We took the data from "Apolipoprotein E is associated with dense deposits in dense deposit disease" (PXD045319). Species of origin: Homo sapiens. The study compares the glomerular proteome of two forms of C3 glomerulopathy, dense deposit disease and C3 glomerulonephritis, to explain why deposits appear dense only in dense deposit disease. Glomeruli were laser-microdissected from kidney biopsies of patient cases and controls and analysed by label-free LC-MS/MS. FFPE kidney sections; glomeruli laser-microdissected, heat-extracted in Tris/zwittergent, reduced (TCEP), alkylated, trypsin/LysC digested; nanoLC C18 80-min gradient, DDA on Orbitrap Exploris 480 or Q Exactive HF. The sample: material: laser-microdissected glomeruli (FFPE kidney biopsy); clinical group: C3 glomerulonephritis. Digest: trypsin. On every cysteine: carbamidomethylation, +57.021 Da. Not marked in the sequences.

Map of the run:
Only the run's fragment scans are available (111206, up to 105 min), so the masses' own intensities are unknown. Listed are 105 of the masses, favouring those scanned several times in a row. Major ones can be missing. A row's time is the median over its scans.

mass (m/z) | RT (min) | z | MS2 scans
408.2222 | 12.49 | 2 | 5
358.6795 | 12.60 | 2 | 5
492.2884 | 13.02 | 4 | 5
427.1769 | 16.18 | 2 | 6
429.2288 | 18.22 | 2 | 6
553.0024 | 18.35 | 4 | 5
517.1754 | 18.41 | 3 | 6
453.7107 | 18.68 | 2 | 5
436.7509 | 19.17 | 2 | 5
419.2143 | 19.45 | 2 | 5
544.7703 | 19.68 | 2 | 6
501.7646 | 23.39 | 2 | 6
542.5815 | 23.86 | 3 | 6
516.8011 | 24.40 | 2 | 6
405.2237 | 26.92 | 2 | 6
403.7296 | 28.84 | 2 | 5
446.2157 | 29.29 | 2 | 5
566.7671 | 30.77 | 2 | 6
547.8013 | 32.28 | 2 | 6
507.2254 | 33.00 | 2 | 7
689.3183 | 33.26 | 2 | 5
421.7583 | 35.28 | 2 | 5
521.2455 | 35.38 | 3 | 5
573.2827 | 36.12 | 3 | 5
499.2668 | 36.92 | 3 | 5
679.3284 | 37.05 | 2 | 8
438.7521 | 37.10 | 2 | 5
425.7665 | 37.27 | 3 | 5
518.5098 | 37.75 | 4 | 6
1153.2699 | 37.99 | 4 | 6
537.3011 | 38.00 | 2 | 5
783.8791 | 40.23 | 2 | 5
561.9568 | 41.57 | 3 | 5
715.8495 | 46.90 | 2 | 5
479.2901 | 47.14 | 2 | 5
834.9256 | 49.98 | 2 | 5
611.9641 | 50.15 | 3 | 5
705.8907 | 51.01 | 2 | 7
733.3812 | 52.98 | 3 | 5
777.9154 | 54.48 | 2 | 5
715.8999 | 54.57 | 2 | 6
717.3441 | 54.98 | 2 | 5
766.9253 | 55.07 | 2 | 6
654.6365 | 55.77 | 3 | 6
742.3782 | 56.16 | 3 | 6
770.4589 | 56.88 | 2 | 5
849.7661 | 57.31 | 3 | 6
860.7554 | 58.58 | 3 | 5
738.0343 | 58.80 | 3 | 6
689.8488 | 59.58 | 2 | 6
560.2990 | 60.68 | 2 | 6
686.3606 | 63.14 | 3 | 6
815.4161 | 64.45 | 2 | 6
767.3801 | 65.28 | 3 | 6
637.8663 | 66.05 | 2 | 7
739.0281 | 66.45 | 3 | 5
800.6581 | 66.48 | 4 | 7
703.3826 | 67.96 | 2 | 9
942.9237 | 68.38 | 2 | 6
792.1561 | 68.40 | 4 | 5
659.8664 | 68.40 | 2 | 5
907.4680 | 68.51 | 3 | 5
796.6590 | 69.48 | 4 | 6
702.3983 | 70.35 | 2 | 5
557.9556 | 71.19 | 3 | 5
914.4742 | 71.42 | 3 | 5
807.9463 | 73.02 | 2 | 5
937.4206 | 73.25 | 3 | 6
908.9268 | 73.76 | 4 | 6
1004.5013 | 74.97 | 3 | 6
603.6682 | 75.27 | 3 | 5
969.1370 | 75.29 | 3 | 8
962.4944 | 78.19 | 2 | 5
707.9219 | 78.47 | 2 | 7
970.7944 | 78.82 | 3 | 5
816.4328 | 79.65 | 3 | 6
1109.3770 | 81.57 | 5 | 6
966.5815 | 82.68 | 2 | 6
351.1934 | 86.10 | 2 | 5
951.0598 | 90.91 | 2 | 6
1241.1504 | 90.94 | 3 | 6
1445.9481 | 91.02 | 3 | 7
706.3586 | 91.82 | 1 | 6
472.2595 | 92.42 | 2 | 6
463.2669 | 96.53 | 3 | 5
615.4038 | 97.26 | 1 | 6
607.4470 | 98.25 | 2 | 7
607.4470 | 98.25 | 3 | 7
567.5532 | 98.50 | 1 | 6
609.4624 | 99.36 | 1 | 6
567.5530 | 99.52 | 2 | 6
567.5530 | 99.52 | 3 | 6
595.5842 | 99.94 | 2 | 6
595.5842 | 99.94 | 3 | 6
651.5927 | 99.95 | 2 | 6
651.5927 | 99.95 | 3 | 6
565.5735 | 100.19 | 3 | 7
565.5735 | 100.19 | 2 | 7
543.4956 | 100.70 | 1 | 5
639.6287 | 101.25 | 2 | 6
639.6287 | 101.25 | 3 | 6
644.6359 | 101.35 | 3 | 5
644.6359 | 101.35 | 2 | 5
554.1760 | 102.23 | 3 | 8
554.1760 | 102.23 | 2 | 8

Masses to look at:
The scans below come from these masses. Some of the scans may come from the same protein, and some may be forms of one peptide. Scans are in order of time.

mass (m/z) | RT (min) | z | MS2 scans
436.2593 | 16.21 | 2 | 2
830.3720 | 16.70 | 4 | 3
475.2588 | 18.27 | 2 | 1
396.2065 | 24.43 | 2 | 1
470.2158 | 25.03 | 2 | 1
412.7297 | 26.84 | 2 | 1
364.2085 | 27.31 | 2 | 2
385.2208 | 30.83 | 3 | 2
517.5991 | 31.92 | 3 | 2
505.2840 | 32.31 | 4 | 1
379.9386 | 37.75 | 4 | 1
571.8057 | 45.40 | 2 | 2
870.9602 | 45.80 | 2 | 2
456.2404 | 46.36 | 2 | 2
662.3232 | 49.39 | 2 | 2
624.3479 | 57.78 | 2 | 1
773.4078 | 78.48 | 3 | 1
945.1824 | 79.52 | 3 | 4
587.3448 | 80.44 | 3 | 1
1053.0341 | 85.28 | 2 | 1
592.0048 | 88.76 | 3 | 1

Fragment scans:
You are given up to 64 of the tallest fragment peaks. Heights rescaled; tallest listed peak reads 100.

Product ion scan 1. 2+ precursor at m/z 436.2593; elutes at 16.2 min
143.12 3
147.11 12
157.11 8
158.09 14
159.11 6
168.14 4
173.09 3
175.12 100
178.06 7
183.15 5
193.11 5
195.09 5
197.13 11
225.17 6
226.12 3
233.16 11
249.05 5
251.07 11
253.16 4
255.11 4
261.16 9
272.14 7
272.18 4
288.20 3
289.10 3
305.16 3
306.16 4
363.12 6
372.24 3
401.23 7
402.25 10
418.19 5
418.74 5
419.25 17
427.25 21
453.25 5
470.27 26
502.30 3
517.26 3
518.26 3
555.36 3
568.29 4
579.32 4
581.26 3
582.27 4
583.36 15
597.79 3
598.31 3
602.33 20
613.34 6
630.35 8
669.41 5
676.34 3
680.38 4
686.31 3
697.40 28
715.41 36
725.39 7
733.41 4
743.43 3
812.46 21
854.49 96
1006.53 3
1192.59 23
Proposed peptide: RLAEINR
Probability: 0.98
From: Allograft inflammatory factor 1-like (AIF1L, Q9BQI0) (or a close relative)
Ion assignments: {"175.12": "y1", "402.25": "y3", "602.33": "y5", "715.41": "y6", "470.27": "b4", "583.36": "b5", "697.40": "b6", "157.11": "y1-H2O", "158.09": "y1-NH3", "272.14": "y2-NH3", "253.16": "b2-NH3", "453.25": "b4-NH3", "680.38": "b6-NH3", "555.36": "a5", "427.25": "prec-H2O²⁺"}

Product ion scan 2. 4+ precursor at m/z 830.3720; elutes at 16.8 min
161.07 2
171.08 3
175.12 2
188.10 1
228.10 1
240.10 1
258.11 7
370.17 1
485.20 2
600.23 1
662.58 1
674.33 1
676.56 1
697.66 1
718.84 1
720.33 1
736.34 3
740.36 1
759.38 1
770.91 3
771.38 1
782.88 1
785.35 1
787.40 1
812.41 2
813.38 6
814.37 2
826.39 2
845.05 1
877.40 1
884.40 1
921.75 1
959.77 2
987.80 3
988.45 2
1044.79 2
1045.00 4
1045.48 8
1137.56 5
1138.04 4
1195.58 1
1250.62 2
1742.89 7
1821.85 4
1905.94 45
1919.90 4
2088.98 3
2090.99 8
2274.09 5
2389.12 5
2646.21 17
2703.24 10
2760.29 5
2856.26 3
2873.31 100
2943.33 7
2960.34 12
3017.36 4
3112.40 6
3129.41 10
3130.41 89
Proposed peptide: GM[+15.9949]PGSP[+15.9949]GGP[+15.9949]GSDGKP[+15.9949]GPP[+15.9949]GSQGESGRP[+15.9949]GPP[+15.9949]GPSGPR
Probability: 0.15
Lower-ranked matches: GMP[+15.9949]GSP[+15.9949]GGP[+15.9949]GSDGKP[+15.9949]GPP[+15.9949]GSQGESGRP[+15.9949]GP[+15.9949]PGPSGPR (0.15); something unlisted (0.70)
From: Collagen alpha-1(III) chain (COL3A1, P02461), if the peptide is right
Ion assignments (best match): {"175.12": "y1", "1250.62": "y13", "718.84": "y15²⁺", "782.88": "y16²⁺", "826.39": "y17²⁺", "1821.85": "y19", "988.45": "y21²⁺", "2088.98": "y22", "1045.00": "y22²⁺", "2274.09": "y24", "1137.56": "y24²⁺", "2389.12": "y25", "845.05": "y27³⁺", "2646.21": "y28", "2703.24": "y29", "2760.29": "y30", "2873.31": "y31", "2960.34": "y32", "3017.36": "y33", "2856.26": "y31-NH3", "2943.33": "y32-NH3", "171.08": "int. P[+15.9949]G", "228.10": "int. P[+15.9949]GG", "240.10": "int. GSP[+15.9949]-H2O", "258.11": "int. GSP[+15.9949]", "485.20": "int. P[+15.9949]GGP[+15.9949]GS"}

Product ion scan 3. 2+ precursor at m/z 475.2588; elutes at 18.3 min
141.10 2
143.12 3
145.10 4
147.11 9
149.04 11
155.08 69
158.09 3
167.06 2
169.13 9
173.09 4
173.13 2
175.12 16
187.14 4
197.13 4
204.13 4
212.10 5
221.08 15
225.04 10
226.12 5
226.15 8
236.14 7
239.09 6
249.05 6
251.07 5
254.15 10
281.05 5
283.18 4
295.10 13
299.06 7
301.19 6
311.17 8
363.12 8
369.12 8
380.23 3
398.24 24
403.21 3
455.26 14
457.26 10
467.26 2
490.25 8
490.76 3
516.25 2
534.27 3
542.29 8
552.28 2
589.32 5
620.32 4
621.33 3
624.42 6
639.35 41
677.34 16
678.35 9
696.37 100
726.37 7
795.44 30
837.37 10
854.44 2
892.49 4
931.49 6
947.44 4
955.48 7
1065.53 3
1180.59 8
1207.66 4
Proposed peptide: GPVGPSGPPGK
Probability: 0.99
From: Collagen alpha-1(III) chain (COL3A1, P02461)
Ion assignments: {"147.11": "y1", "204.13": "y2", "301.19": "y3", "398.24": "y4", "455.26": "y5", "542.29": "y6", "639.35": "y7", "696.37": "y8", "795.44": "y9", "892.49": "y10", "155.08": "b2", "254.15": "b3", "311.17": "b4", "552.28": "b7", "283.18": "y3-H2O", "621.33": "y7-H2O", "678.35": "y8-H2O", "236.14": "b3-H2O", "534.27": "b7-H2O", "226.15": "a3", "169.13": "int. PV-CO", "197.13": "int. PV"}
Probably co-isolated: ATAPQTQHVSPMR/3 at m/z 475.24, with b2 173.09, y1 175.12, y3 403.21, y4 490.25, y5 589.32, y6 726.37, y7 854.44, y8 955.48, y10 1180.59

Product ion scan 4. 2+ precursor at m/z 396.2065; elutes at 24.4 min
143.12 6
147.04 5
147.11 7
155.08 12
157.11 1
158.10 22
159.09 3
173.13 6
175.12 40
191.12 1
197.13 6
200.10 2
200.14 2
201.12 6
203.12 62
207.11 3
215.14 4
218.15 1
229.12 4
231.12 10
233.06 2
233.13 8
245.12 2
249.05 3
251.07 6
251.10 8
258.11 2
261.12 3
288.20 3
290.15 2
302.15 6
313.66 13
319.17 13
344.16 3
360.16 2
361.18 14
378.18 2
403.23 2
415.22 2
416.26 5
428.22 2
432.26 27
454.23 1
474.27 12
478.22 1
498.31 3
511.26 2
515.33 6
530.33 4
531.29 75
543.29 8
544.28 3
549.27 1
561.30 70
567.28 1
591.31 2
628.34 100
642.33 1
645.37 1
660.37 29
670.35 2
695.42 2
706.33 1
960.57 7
Proposed peptide: MVEIGSR
Probability: 0.85
Lower-ranked matches: something unlisted (0.15)
From: Nucleolar transcription factor 1 (UBTF, P17480)
Ion assignments: {"175.12": "y1", "319.17": "y3", "432.26": "y4", "561.30": "y5", "660.37": "y6", "231.12": "b2", "360.16": "b3", "157.11": "y1-H2O", "245.12": "y2-NH3", "302.15": "y3-NH3", "415.22": "y4-NH3", "543.29": "y5-H2O", "203.12": "a2", "201.12": "int. VE-CO", "229.12": "int. VE"}

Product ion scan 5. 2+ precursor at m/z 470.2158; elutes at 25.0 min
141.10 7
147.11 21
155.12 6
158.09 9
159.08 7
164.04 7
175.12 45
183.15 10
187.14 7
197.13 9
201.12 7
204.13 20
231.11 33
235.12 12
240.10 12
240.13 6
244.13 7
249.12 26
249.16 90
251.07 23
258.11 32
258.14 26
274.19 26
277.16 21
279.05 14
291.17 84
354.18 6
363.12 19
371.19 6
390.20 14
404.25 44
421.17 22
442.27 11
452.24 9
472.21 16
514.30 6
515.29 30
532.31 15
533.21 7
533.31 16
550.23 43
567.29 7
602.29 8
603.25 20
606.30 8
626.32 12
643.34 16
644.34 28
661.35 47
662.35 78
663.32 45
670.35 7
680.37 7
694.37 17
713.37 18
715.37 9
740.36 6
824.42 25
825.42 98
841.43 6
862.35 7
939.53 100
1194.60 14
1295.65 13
Proposed peptide: EFLCDQK
Probability: 0.90
From: Allograft inflammatory factor 1-like (AIF1L, Q9BQI0)
Ion assignments: {"147.11": "y1", "663.32": "y5", "390.20": "b3", "550.23": "b4", "258.14": "y2-NH3", "533.21": "y4-NH3", "249.12": "a2"}
Probably co-isolated: LYEQLSGK/2 at m/z 469.25, with y2 204.13, b2 277.16, y3 291.17, y4 404.25, y5 532.31, y6 661.35, y7 824.42

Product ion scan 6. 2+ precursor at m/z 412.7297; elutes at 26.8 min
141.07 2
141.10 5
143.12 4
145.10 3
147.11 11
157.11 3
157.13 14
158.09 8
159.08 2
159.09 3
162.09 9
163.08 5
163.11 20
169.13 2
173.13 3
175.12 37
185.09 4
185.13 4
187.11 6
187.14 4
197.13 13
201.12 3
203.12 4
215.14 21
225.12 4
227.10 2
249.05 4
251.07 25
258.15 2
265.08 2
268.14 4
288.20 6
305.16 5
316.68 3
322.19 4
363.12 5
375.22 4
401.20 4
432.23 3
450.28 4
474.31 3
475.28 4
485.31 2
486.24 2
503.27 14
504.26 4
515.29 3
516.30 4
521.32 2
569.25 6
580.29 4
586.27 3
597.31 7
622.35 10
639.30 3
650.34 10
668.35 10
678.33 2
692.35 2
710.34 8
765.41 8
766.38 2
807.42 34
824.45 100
Proposed peptide: RAGFAFR
Probability: 0.99
From: Unconventional myosin-Id (MYO1D, O94832)
Ion assignments: {"175.12": "y1", "322.19": "y2", "597.31": "y5", "668.35": "y6", "432.23": "b4", "503.27": "b5", "650.34": "b6", "157.11": "y1-H2O", "158.09": "y1-NH3", "305.16": "y2-NH3", "268.14": "b3-NH3", "486.24": "b5-NH3", "475.28": "a5", "622.35": "a6", "824.45": "prec"}

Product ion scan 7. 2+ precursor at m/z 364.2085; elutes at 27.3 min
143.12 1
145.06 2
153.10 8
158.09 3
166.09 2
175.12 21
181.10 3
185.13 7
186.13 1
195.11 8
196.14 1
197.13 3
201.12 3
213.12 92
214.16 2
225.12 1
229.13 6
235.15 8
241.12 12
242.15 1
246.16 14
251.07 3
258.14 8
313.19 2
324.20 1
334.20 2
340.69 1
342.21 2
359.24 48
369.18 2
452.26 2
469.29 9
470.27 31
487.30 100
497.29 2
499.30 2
Proposed peptide: D[-18.0106]LASIAR
Probability: 0.75
Lower-ranked matches: DLAS[-18.0106]IAR (0.15)
From: Thrombospondin-1 (THBS1, P07996)
Ion assignments (best match): {"175.12": "y1", "246.16": "y2", "359.24": "y3", "369.18": "b4", "158.09": "y1-NH3", "229.13": "y2-NH3", "342.21": "y3-NH3", "499.30": "y5-H2O"}

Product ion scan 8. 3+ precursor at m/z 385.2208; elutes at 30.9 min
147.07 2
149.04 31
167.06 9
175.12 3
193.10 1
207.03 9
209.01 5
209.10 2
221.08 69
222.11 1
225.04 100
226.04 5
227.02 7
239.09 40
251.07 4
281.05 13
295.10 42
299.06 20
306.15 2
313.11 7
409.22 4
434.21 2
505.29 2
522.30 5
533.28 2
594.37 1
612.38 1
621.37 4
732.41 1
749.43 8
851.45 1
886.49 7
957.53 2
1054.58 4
Proposed peptide: VPAHQVLFSR
Probability: 0.90
From: Dysferlin (DYSF, O75923)
Ion assignments: {"175.12": "y1", "409.22": "y3", "522.30": "y4", "621.37": "y5", "749.43": "y6", "886.49": "y7", "957.53": "y8", "1054.58": "y9", "533.28": "b5", "732.41": "y6-NH3", "505.29": "a5"}

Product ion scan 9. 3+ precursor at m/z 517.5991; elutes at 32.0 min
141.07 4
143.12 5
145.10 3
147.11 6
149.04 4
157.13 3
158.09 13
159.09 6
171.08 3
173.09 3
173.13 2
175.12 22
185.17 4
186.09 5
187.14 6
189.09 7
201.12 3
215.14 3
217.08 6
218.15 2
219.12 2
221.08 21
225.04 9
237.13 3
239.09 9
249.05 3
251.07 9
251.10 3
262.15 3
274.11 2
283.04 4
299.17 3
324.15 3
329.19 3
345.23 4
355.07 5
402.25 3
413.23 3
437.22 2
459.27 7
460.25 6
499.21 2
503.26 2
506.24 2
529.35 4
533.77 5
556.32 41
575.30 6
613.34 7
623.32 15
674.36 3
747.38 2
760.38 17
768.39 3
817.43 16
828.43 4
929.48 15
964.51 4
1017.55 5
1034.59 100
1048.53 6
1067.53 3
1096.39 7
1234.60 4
Proposed peptide: NALWHTGNTPGQVR
Probability: 0.99
From: Thrombospondin-1 (THBS1, P07996) (or a close relative)
Ion assignments: {"175.12": "y1", "402.25": "y3", "459.27": "y4", "556.32": "y5", "329.19": "y6²⁺", "828.43": "y8", "929.48": "y9", "533.77": "y10²⁺", "186.09": "b2", "299.17": "b3", "1048.53": "y10-H2O", "1234.60": "y11-H2O", "674.36": "y12-H2O²⁺", "158.09": "a2", "159.09": "imm(W)"}

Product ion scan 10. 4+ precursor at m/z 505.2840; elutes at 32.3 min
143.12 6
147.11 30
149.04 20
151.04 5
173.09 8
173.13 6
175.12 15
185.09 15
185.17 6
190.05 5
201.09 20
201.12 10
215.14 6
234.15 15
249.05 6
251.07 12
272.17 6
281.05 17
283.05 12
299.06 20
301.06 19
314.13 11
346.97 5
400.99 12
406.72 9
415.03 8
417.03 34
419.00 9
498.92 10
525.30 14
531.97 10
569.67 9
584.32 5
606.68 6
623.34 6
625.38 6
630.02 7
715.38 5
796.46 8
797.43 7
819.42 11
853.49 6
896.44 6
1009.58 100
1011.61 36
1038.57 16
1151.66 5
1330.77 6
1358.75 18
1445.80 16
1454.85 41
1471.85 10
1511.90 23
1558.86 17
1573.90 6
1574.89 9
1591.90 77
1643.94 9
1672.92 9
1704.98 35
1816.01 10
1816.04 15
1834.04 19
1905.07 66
Proposed peptide: [+42.0106]-AAEIHSRPQSSRPVLLSK
Probability: 0.90
From: WD repeat and FYVE domain-containing protein 1 (WDFY1, Q8IWB7)
Ion assignments: {"147.11": "y1", "234.15": "y2", "1454.85": "y13", "1591.90": "y14", "796.46": "y14²⁺", "1704.98": "y15", "1834.04": "y16", "1905.07": "y17", "185.09": "b2", "314.13": "b3", "1573.90": "y14-H2O", "1574.89": "y14-NH3", "1816.01": "y16-H2O"}

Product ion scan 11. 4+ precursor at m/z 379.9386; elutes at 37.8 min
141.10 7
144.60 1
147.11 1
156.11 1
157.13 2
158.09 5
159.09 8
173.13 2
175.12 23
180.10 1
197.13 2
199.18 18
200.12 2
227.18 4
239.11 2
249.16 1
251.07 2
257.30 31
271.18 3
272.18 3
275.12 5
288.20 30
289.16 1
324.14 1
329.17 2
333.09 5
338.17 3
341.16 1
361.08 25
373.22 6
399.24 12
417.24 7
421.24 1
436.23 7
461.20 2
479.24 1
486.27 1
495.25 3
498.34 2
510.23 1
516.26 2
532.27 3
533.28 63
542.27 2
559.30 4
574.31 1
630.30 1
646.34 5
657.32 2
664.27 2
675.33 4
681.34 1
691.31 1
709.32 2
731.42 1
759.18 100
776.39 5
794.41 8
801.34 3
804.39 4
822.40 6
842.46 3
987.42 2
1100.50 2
Proposed peptide: RM[+15.9949]KWHSE[+14.0157]DEIR
Probability: 0.70
Lower-ranked matches: RM[+15.9949]K[+14.0157]WHSEDEIR (0.15); something unlisted (0.15)
From: Nuclear RNA export factor 2 (NXF2, Q9GZY0)
Ion assignments (best match): {"175.12": "y1", "288.20": "y2", "144.60": "y2²⁺", "417.24": "y3", "532.27": "y4", "675.33": "y5", "338.17": "y5²⁺", "1100.50": "b8", "158.09": "y1-NH3", "271.18": "y2-NH3", "399.24": "y3-H2O", "200.12": "y3-H2O²⁺", "657.32": "y5-H2O", "159.09": "imm(W)"}

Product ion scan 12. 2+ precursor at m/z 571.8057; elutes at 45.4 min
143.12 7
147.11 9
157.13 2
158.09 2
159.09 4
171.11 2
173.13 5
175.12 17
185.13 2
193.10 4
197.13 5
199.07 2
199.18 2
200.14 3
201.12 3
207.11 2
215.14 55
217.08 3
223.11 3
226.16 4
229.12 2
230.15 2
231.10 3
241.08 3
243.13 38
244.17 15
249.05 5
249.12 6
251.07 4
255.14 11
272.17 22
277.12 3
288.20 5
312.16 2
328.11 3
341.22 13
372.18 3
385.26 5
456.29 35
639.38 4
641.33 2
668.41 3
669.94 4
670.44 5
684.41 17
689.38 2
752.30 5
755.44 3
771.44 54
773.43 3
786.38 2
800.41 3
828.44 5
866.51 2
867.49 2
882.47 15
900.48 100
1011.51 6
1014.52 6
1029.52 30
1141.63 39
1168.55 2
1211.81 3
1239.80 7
Proposed peptide: LEESLDALPR
Probability: 0.99
From: Rho family-interacting cell polarization regulator 1 (RIPOR1, Q6ZS17)
Ion assignments: {"175.12": "y1", "272.17": "y2", "385.26": "y3", "456.29": "y4", "684.41": "y6", "771.44": "y7", "900.48": "y8", "1029.52": "y9", "243.13": "b2", "372.18": "b3", "158.09": "y1-NH3", "255.14": "y2-NH3", "882.47": "y8-H2O", "1011.51": "y9-H2O", "215.14": "a2", "157.13": "int. AL-CO", "173.13": "int. SL-CO", "185.13": "int. AL", "199.07": "int. ES-H2O", "201.12": "int. SL", "217.08": "int. ES", "229.12": "int. LD"}

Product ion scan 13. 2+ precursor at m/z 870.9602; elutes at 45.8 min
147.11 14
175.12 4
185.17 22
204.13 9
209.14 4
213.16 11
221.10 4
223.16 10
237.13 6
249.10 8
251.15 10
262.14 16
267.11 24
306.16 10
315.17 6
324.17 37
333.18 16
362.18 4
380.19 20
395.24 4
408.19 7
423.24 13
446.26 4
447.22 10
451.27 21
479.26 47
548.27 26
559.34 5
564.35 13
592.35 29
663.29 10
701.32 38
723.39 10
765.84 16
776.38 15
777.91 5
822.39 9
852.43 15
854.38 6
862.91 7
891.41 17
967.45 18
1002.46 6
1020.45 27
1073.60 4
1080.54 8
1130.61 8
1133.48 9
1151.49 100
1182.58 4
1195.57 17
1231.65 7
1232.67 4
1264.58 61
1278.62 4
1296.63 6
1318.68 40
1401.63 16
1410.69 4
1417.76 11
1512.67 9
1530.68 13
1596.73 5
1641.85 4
Proposed peptide: VSHVSTGGGASLELLEGK
Probability: 0.99
From: Phosphoglycerate kinase 1 (PGK1, P00558) (or a close relative)
Ion assignments: {"147.11": "y1", "204.13": "y2", "333.18": "y3", "446.26": "y4", "559.34": "y5", "1073.60": "y11", "1130.61": "y12", "1231.65": "y13", "1318.68": "y14", "1417.76": "y15", "777.91": "y16²⁺", "1641.85": "y17", "324.17": "b3", "423.24": "b4", "1182.58": "b13", "315.17": "y3-H2O", "306.16": "b3-H2O"}
Probably co-isolated: VIEHIMEDLDTNADK/2 at m/z 871.92, with b2 213.16, y2 262.14, y4 447.22, b4 479.26, y5 548.27, b5 592.35, y6 663.29, b6 723.39, y7 776.38, b7 852.43, y8 891.41, b8 967.45, y9 1020.45, b9 1080.54, y10 1151.49, b10 1195.57, y11 1264.58, y12 1401.63, y13 1530.68, b14 1596.73

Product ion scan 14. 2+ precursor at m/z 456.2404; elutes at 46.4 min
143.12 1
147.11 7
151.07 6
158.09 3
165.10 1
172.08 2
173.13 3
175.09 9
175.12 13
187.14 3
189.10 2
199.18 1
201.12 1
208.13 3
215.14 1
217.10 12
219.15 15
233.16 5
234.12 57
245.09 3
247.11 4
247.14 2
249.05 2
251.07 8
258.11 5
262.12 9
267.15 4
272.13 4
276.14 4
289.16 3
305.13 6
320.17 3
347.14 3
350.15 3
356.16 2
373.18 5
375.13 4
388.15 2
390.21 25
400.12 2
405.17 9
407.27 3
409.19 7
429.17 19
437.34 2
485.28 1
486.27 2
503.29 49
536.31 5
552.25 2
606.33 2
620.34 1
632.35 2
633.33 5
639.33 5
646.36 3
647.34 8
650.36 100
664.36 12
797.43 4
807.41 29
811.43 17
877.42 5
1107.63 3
Proposed peptide: NFFLTNR
Probability: 0.99
From: Calpain-2 catalytic subunit (CAPN2, P17655)
Ion assignments: {"175.12": "y1", "289.16": "y2", "390.21": "y3", "503.29": "y4", "650.36": "y5", "797.43": "y6", "262.12": "b2", "409.19": "b3", "158.09": "y1-NH3", "272.13": "y2-NH3", "373.18": "y3-NH3", "485.28": "y4-H2O", "486.27": "y4-NH3", "632.35": "y5-H2O", "633.33": "y5-NH3", "245.09": "b2-NH3", "234.12": "a2", "187.14": "int. LT-CO", "215.14": "int. LT"}
Probably co-isolated: VFQEFIK/2 at m/z 455.76, with y1 147.11, b2 247.14, y3 407.27, y4 536.31, y5 664.36, y6 811.43

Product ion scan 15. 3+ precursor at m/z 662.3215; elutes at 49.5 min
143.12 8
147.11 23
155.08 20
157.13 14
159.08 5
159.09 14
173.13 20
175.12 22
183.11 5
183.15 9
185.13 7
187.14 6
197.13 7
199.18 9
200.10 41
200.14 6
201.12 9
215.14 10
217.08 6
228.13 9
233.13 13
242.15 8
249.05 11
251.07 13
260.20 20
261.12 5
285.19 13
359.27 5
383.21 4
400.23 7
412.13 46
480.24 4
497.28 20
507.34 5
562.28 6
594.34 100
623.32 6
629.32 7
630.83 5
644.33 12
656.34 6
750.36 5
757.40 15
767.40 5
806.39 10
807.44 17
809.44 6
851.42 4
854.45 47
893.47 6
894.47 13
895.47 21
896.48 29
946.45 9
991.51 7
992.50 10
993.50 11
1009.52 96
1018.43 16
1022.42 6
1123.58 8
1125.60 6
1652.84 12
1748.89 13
Proposed peptide: ILDESEDTDLPYPPPQR
Probability: 0.90
From: Dysferlin (DYSF, O75923)
Ion assignments: {"175.12": "y1", "400.23": "y3", "497.28": "y4", "594.34": "y5", "757.40": "y6", "854.45": "y7", "1018.43": "b9", "383.21": "y3-NH3", "199.18": "a2"}

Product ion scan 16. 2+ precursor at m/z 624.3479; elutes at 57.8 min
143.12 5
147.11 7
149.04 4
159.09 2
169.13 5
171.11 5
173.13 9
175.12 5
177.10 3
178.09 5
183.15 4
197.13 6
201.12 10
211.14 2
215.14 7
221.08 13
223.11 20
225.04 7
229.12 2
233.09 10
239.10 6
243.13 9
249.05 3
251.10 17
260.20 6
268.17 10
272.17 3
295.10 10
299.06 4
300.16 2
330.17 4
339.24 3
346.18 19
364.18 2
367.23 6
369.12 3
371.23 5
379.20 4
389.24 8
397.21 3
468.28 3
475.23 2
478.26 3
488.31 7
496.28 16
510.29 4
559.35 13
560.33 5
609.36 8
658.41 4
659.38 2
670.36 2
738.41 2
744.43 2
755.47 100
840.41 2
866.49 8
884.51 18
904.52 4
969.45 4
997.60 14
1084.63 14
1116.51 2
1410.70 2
Proposed peptide: YSLEPVAVELK
Probability: 0.99
From: Phosphoglycerate kinase 1 (PGK1, P00558)
Ion assignments: {"147.11": "y1", "260.20": "y2", "389.24": "y3", "488.31": "y4", "559.35": "y5", "658.41": "y6", "755.47": "y7", "884.51": "y8", "997.60": "y9", "1084.63": "y10", "251.10": "b2", "364.18": "b3", "371.23": "y3-H2O", "866.49": "y8-H2O", "233.09": "b2-H2O", "346.18": "b3-H2O", "475.23": "b4-H2O", "223.11": "a2", "143.12": "int. VA-CO", "169.13": "int. PV-CO", "171.11": "int. VA", "173.13": "int. SL-CO", "197.13": "int. PV", "201.12": "int. SL", "215.14": "int. LE-CO", "229.12": "int. VE", "243.13": "int. LE", "268.17": "int. PVA", "300.16": "int. AVE", "330.17": "int. SLE", "367.23": "int. PVAV", "397.21": "int. EPVA", "496.28": "int. PVAVE", "609.36": "int. PVAVEL"}

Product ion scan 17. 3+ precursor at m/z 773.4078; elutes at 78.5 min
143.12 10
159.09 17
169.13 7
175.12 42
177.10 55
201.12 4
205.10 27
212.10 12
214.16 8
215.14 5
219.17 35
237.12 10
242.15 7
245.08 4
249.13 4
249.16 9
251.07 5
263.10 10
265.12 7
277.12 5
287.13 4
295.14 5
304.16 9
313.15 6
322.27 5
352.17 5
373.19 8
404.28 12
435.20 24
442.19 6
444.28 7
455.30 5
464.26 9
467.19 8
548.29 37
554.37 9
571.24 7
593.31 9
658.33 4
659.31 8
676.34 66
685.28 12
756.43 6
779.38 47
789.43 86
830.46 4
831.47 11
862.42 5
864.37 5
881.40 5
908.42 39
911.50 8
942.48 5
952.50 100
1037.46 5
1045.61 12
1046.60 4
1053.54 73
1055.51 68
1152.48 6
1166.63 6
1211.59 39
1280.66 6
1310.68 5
Proposed peptide: AK[+14.0157]QIVWNGPVGVFEWEAFAR
Probability: 0.85
Lower-ranked matches: something unlisted (0.15)
From: Phosphoglycerate kinase 1 (PGK1, P00558)
Ion assignments: {"175.12": "y1", "464.26": "y4", "593.31": "y5", "779.38": "y6", "908.42": "y7", "1055.51": "y8", "1211.59": "y10", "1310.68": "y11", "214.16": "b2", "455.30": "b4", "554.37": "b5", "911.50": "b8", "159.09": "imm(W)"}

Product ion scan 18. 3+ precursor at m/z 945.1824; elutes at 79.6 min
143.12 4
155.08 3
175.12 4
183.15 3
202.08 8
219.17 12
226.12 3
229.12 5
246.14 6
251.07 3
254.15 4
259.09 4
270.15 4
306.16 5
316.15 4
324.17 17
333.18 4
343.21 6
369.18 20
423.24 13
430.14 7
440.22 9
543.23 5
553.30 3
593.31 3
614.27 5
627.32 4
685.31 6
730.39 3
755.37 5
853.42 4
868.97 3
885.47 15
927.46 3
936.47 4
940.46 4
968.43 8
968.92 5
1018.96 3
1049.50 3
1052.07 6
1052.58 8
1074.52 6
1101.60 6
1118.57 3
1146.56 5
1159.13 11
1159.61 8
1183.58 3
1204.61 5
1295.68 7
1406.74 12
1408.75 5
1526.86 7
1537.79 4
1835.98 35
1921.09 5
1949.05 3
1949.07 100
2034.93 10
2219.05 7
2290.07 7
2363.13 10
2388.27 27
Proposed peptide: VSHVSTGGGASLELLEGK[+14.0157]VLPGVDALSNI
Probability: 0.85
Lower-ranked matches: something unlisted (0.15)
From: Phosphoglycerate kinase 1 (PGK1, P00558)
Ion assignments: {"246.14": "y2", "333.18": "y3", "885.47": "y9", "324.17": "b3", "423.24": "b4", "306.16": "b6²⁺", "853.42": "b10", "940.46": "b11", "1295.68": "b14", "1408.75": "b15", "1537.79": "b16", "868.97": "b18²⁺", "1835.98": "b19", "1949.07": "b20", "1052.07": "b22²⁺", "1101.60": "b23²⁺", "1159.13": "b24²⁺", "2388.27": "b25", "229.12": "y2-NH3", "316.15": "y3-NH3", "593.31": "b6-H2O", "1921.09": "a20", "155.08": "int. PG", "202.08": "int. SN", "254.15": "int. PGV", "369.18": "int. PGVD", "440.22": "int. PGVDA", "553.30": "int. PGVDAL"}

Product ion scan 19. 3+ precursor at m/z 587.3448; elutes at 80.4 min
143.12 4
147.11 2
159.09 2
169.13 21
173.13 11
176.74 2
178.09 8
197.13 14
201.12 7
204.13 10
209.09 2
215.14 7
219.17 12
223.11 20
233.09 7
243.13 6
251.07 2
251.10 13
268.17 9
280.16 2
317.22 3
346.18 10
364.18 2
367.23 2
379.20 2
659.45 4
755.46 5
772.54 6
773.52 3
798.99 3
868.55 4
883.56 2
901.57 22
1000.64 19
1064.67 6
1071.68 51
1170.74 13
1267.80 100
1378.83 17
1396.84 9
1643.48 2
Compared with scan 16, this peptide measures about 512.33 Da heavier. The peaks in common include scan 16's b2, b3 and y1. Moved by the same mass: scan 16's y2 to 772.54 (y7 here), y3 to 901.57 (y8 here), y4 to 1000.64 (y9 here), y5 to 1071.68 (y10 here), y6 to 1170.74 (y11 here).
Proposed peptide: YSLEPVAVELK[+14.0157]SLLGK
Probability: 0.85
Lower-ranked matches: something unlisted (0.15)
From: Phosphoglycerate kinase 1 (PGK1, P00558)
Ion assignments: {"147.11": "y1", "204.13": "y2", "317.22": "y3", "659.45": "y6", "772.54": "y7", "901.57": "y8", "1000.64": "y9", "1071.68": "y10", "1170.74": "y11", "1267.80": "y12", "1396.84": "y13", "755.46": "y14²⁺", "798.99": "y15²⁺", "251.10": "b2", "364.18": "b3", "883.56": "y8-H2O", "1378.83": "y13-H2O", "233.09": "b2-H2O", "346.18": "b3-H2O", "223.11": "a2", "169.13": "int. PV-CO", "173.13": "int. SL-CO", "197.13": "int. PV", "201.12": "int. SL", "215.14": "int. LE-CO", "243.13": "int. LE", "268.17": "int. PVA", "367.23": "int. PVAV"}

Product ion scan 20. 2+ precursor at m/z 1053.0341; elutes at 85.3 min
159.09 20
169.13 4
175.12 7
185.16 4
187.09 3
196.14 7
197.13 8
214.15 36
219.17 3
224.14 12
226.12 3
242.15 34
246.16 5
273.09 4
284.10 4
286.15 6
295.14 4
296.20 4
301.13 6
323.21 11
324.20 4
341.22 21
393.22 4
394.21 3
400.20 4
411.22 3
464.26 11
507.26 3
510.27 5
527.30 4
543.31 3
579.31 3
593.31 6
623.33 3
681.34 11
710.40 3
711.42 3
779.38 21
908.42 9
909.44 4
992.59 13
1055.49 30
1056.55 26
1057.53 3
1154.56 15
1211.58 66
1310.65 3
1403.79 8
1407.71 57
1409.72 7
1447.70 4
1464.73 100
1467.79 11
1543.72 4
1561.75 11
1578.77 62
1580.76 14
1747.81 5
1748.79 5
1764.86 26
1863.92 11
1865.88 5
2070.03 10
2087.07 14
Compared with scan 17, the neutral mass is about 213.15 Da lighter. Shared peaks include that scan's y1, y4, y5, y6, y8, y10 and y11. Moved by the same mass: scan 17's b4 to 242.15 (b2 here), b5 to 341.22 (b3 here).
Proposed peptide: QIVWNGPVGVFEWEAFAR
Probability: 0.99
From: Phosphoglycerate kinase 1 (PGK1, P00558)
Ion assignments: {"175.12": "y1", "246.16": "y2", "393.22": "y3", "464.26": "y4", "593.31": "y5", "779.38": "y6", "1055.49": "y8", "1154.56": "y9", "1211.58": "y10", "1310.65": "y11", "1407.71": "y12", "1464.73": "y13", "1578.77": "y14", "1764.86": "y15", "1863.92": "y16", "242.15": "b2", "341.22": "b3", "527.30": "b4", "1447.70": "y13-NH3", "1561.75": "y14-NH3", "1747.81": "y15-NH3", "224.14": "b2-H2O", "323.21": "b3-H2O", "324.20": "b3-NH3", "510.27": "b4-NH3", "623.33": "b5-H2O", "681.34": "b6-NH3", "214.15": "a2", "169.13": "int. PV-CO", "197.13": "int. PV", "286.15": "int. VW", "301.13": "int. WN", "400.20": "int. VWN", "159.09": "imm(W)"}

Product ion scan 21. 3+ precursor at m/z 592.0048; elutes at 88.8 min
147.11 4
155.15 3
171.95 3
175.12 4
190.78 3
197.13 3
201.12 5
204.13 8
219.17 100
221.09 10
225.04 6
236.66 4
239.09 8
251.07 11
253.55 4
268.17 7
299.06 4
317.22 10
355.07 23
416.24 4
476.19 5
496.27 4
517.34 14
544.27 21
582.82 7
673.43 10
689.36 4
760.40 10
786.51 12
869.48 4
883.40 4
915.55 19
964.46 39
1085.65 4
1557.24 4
Relative to scan 19, this peptide measures about 13.98 Da heavier. Recurring here: scan 19's y1, y2 and y3. Shifted by that mass: scan 19's y6 to 673.43, y7 to 786.51, y8 to 915.55, y10 to 1085.65.
Proposed peptide: YSLEPVAVELK[+27.9949]SLLGK
Probability: 0.90
From: Phosphoglycerate kinase 1 (PGK1, P00558)
Ion assignments: {"147.11": "y1", "204.13": "y2", "317.22": "y3", "517.34": "y5", "673.43": "y6", "786.51": "y7", "915.55": "y8", "1085.65": "y10", "760.40": "b7", "268.17": "int. PVA"}

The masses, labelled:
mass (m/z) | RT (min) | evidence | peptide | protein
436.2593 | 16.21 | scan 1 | RLAEINR | AIF1L (or a close relative)
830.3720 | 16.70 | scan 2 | GM[+15.9949]PGSP[+15.9949]GGP[+15.9949]GSDGKP[+15.9949]GPP[+15.9949]GSQGESGRP[+15.9949]GPP[+15.9949]GPSGPR (only a guess) | COL3A1, if the peptide is right
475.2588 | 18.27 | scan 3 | GPVGPSGPPGK | COL3A1
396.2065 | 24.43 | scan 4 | MVEIGSR | UBTF
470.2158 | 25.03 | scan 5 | EFLCDQK | AIF1L
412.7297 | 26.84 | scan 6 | RAGFAFR | MYO1D
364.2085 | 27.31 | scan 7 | D[-18.0106]LASIAR (site uncertain) | THBS1
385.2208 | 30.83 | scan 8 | VPAHQVLFSR | DYSF
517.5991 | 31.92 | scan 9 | NALWHTGNTPGQVR | THBS1 (or a close relative)
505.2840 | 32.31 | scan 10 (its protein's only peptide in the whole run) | [+42.0106]-AAEIHSRPQSSRPVLLSK | WDFY1 (rests on one peptide)
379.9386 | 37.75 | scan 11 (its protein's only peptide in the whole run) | RM[+15.9949]KWHSE[+14.0157]DEIR (site uncertain) | NXF2 (rests on one peptide)
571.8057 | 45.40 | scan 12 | LEESLDALPR | RIPOR1
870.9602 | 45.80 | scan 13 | VSHVSTGGGASLELLEGK | PGK1 (or a close relative)
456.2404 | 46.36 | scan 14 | NFFLTNR | CAPN2
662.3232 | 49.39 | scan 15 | ILDESEDTDLPYPPPQR | DYSF
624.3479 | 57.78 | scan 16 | YSLEPVAVELK | PGK1
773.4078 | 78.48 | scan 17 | AK[+14.0157]QIVWNGPVGVFEWEAFAR | PGK1
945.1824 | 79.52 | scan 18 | VSHVSTGGGASLELLEGK[+14.0157]VLPGVDALSNI | PGK1
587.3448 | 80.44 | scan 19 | YSLEPVAVELK[+14.0157]SLLGK | PGK1
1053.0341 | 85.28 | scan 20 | QIVWNGPVGVFEWEAFAR | PGK1
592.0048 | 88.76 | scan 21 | YSLEPVAVELK[+27.9949]SLLGK | PGK1

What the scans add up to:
- Scans 1 and 5: 2 peptides of Allograft inflammatory factor 1-like (AIF1L, Q9BQI0). These scans cover residues 25-38 of its 150 residues. 1 of the peptides could also come from a close relative.
- Scans 7 and 9: 2 peptides of Thrombospondin-1 (THBS1, P07996). These scans cover residues 190-196 and 1078-1091 of its 1170 residues. 1 of the peptides could also come from a close relative.
- Scans 8 and 15: 2 peptides of Dysferlin (DYSF, O75923). These scans cover residues 809-818 and 1298-1314 of its 2080 residues.
- Scans 13, 16, 17, 18, 19, 20 and 21: 6 peptides of Phosphoglycerate kinase 1 (PGK1, P00558). These scans cover residues 76-91, 331-350 and 389-417 of its 417 residues. 1 of the peptides could also come from a close relative.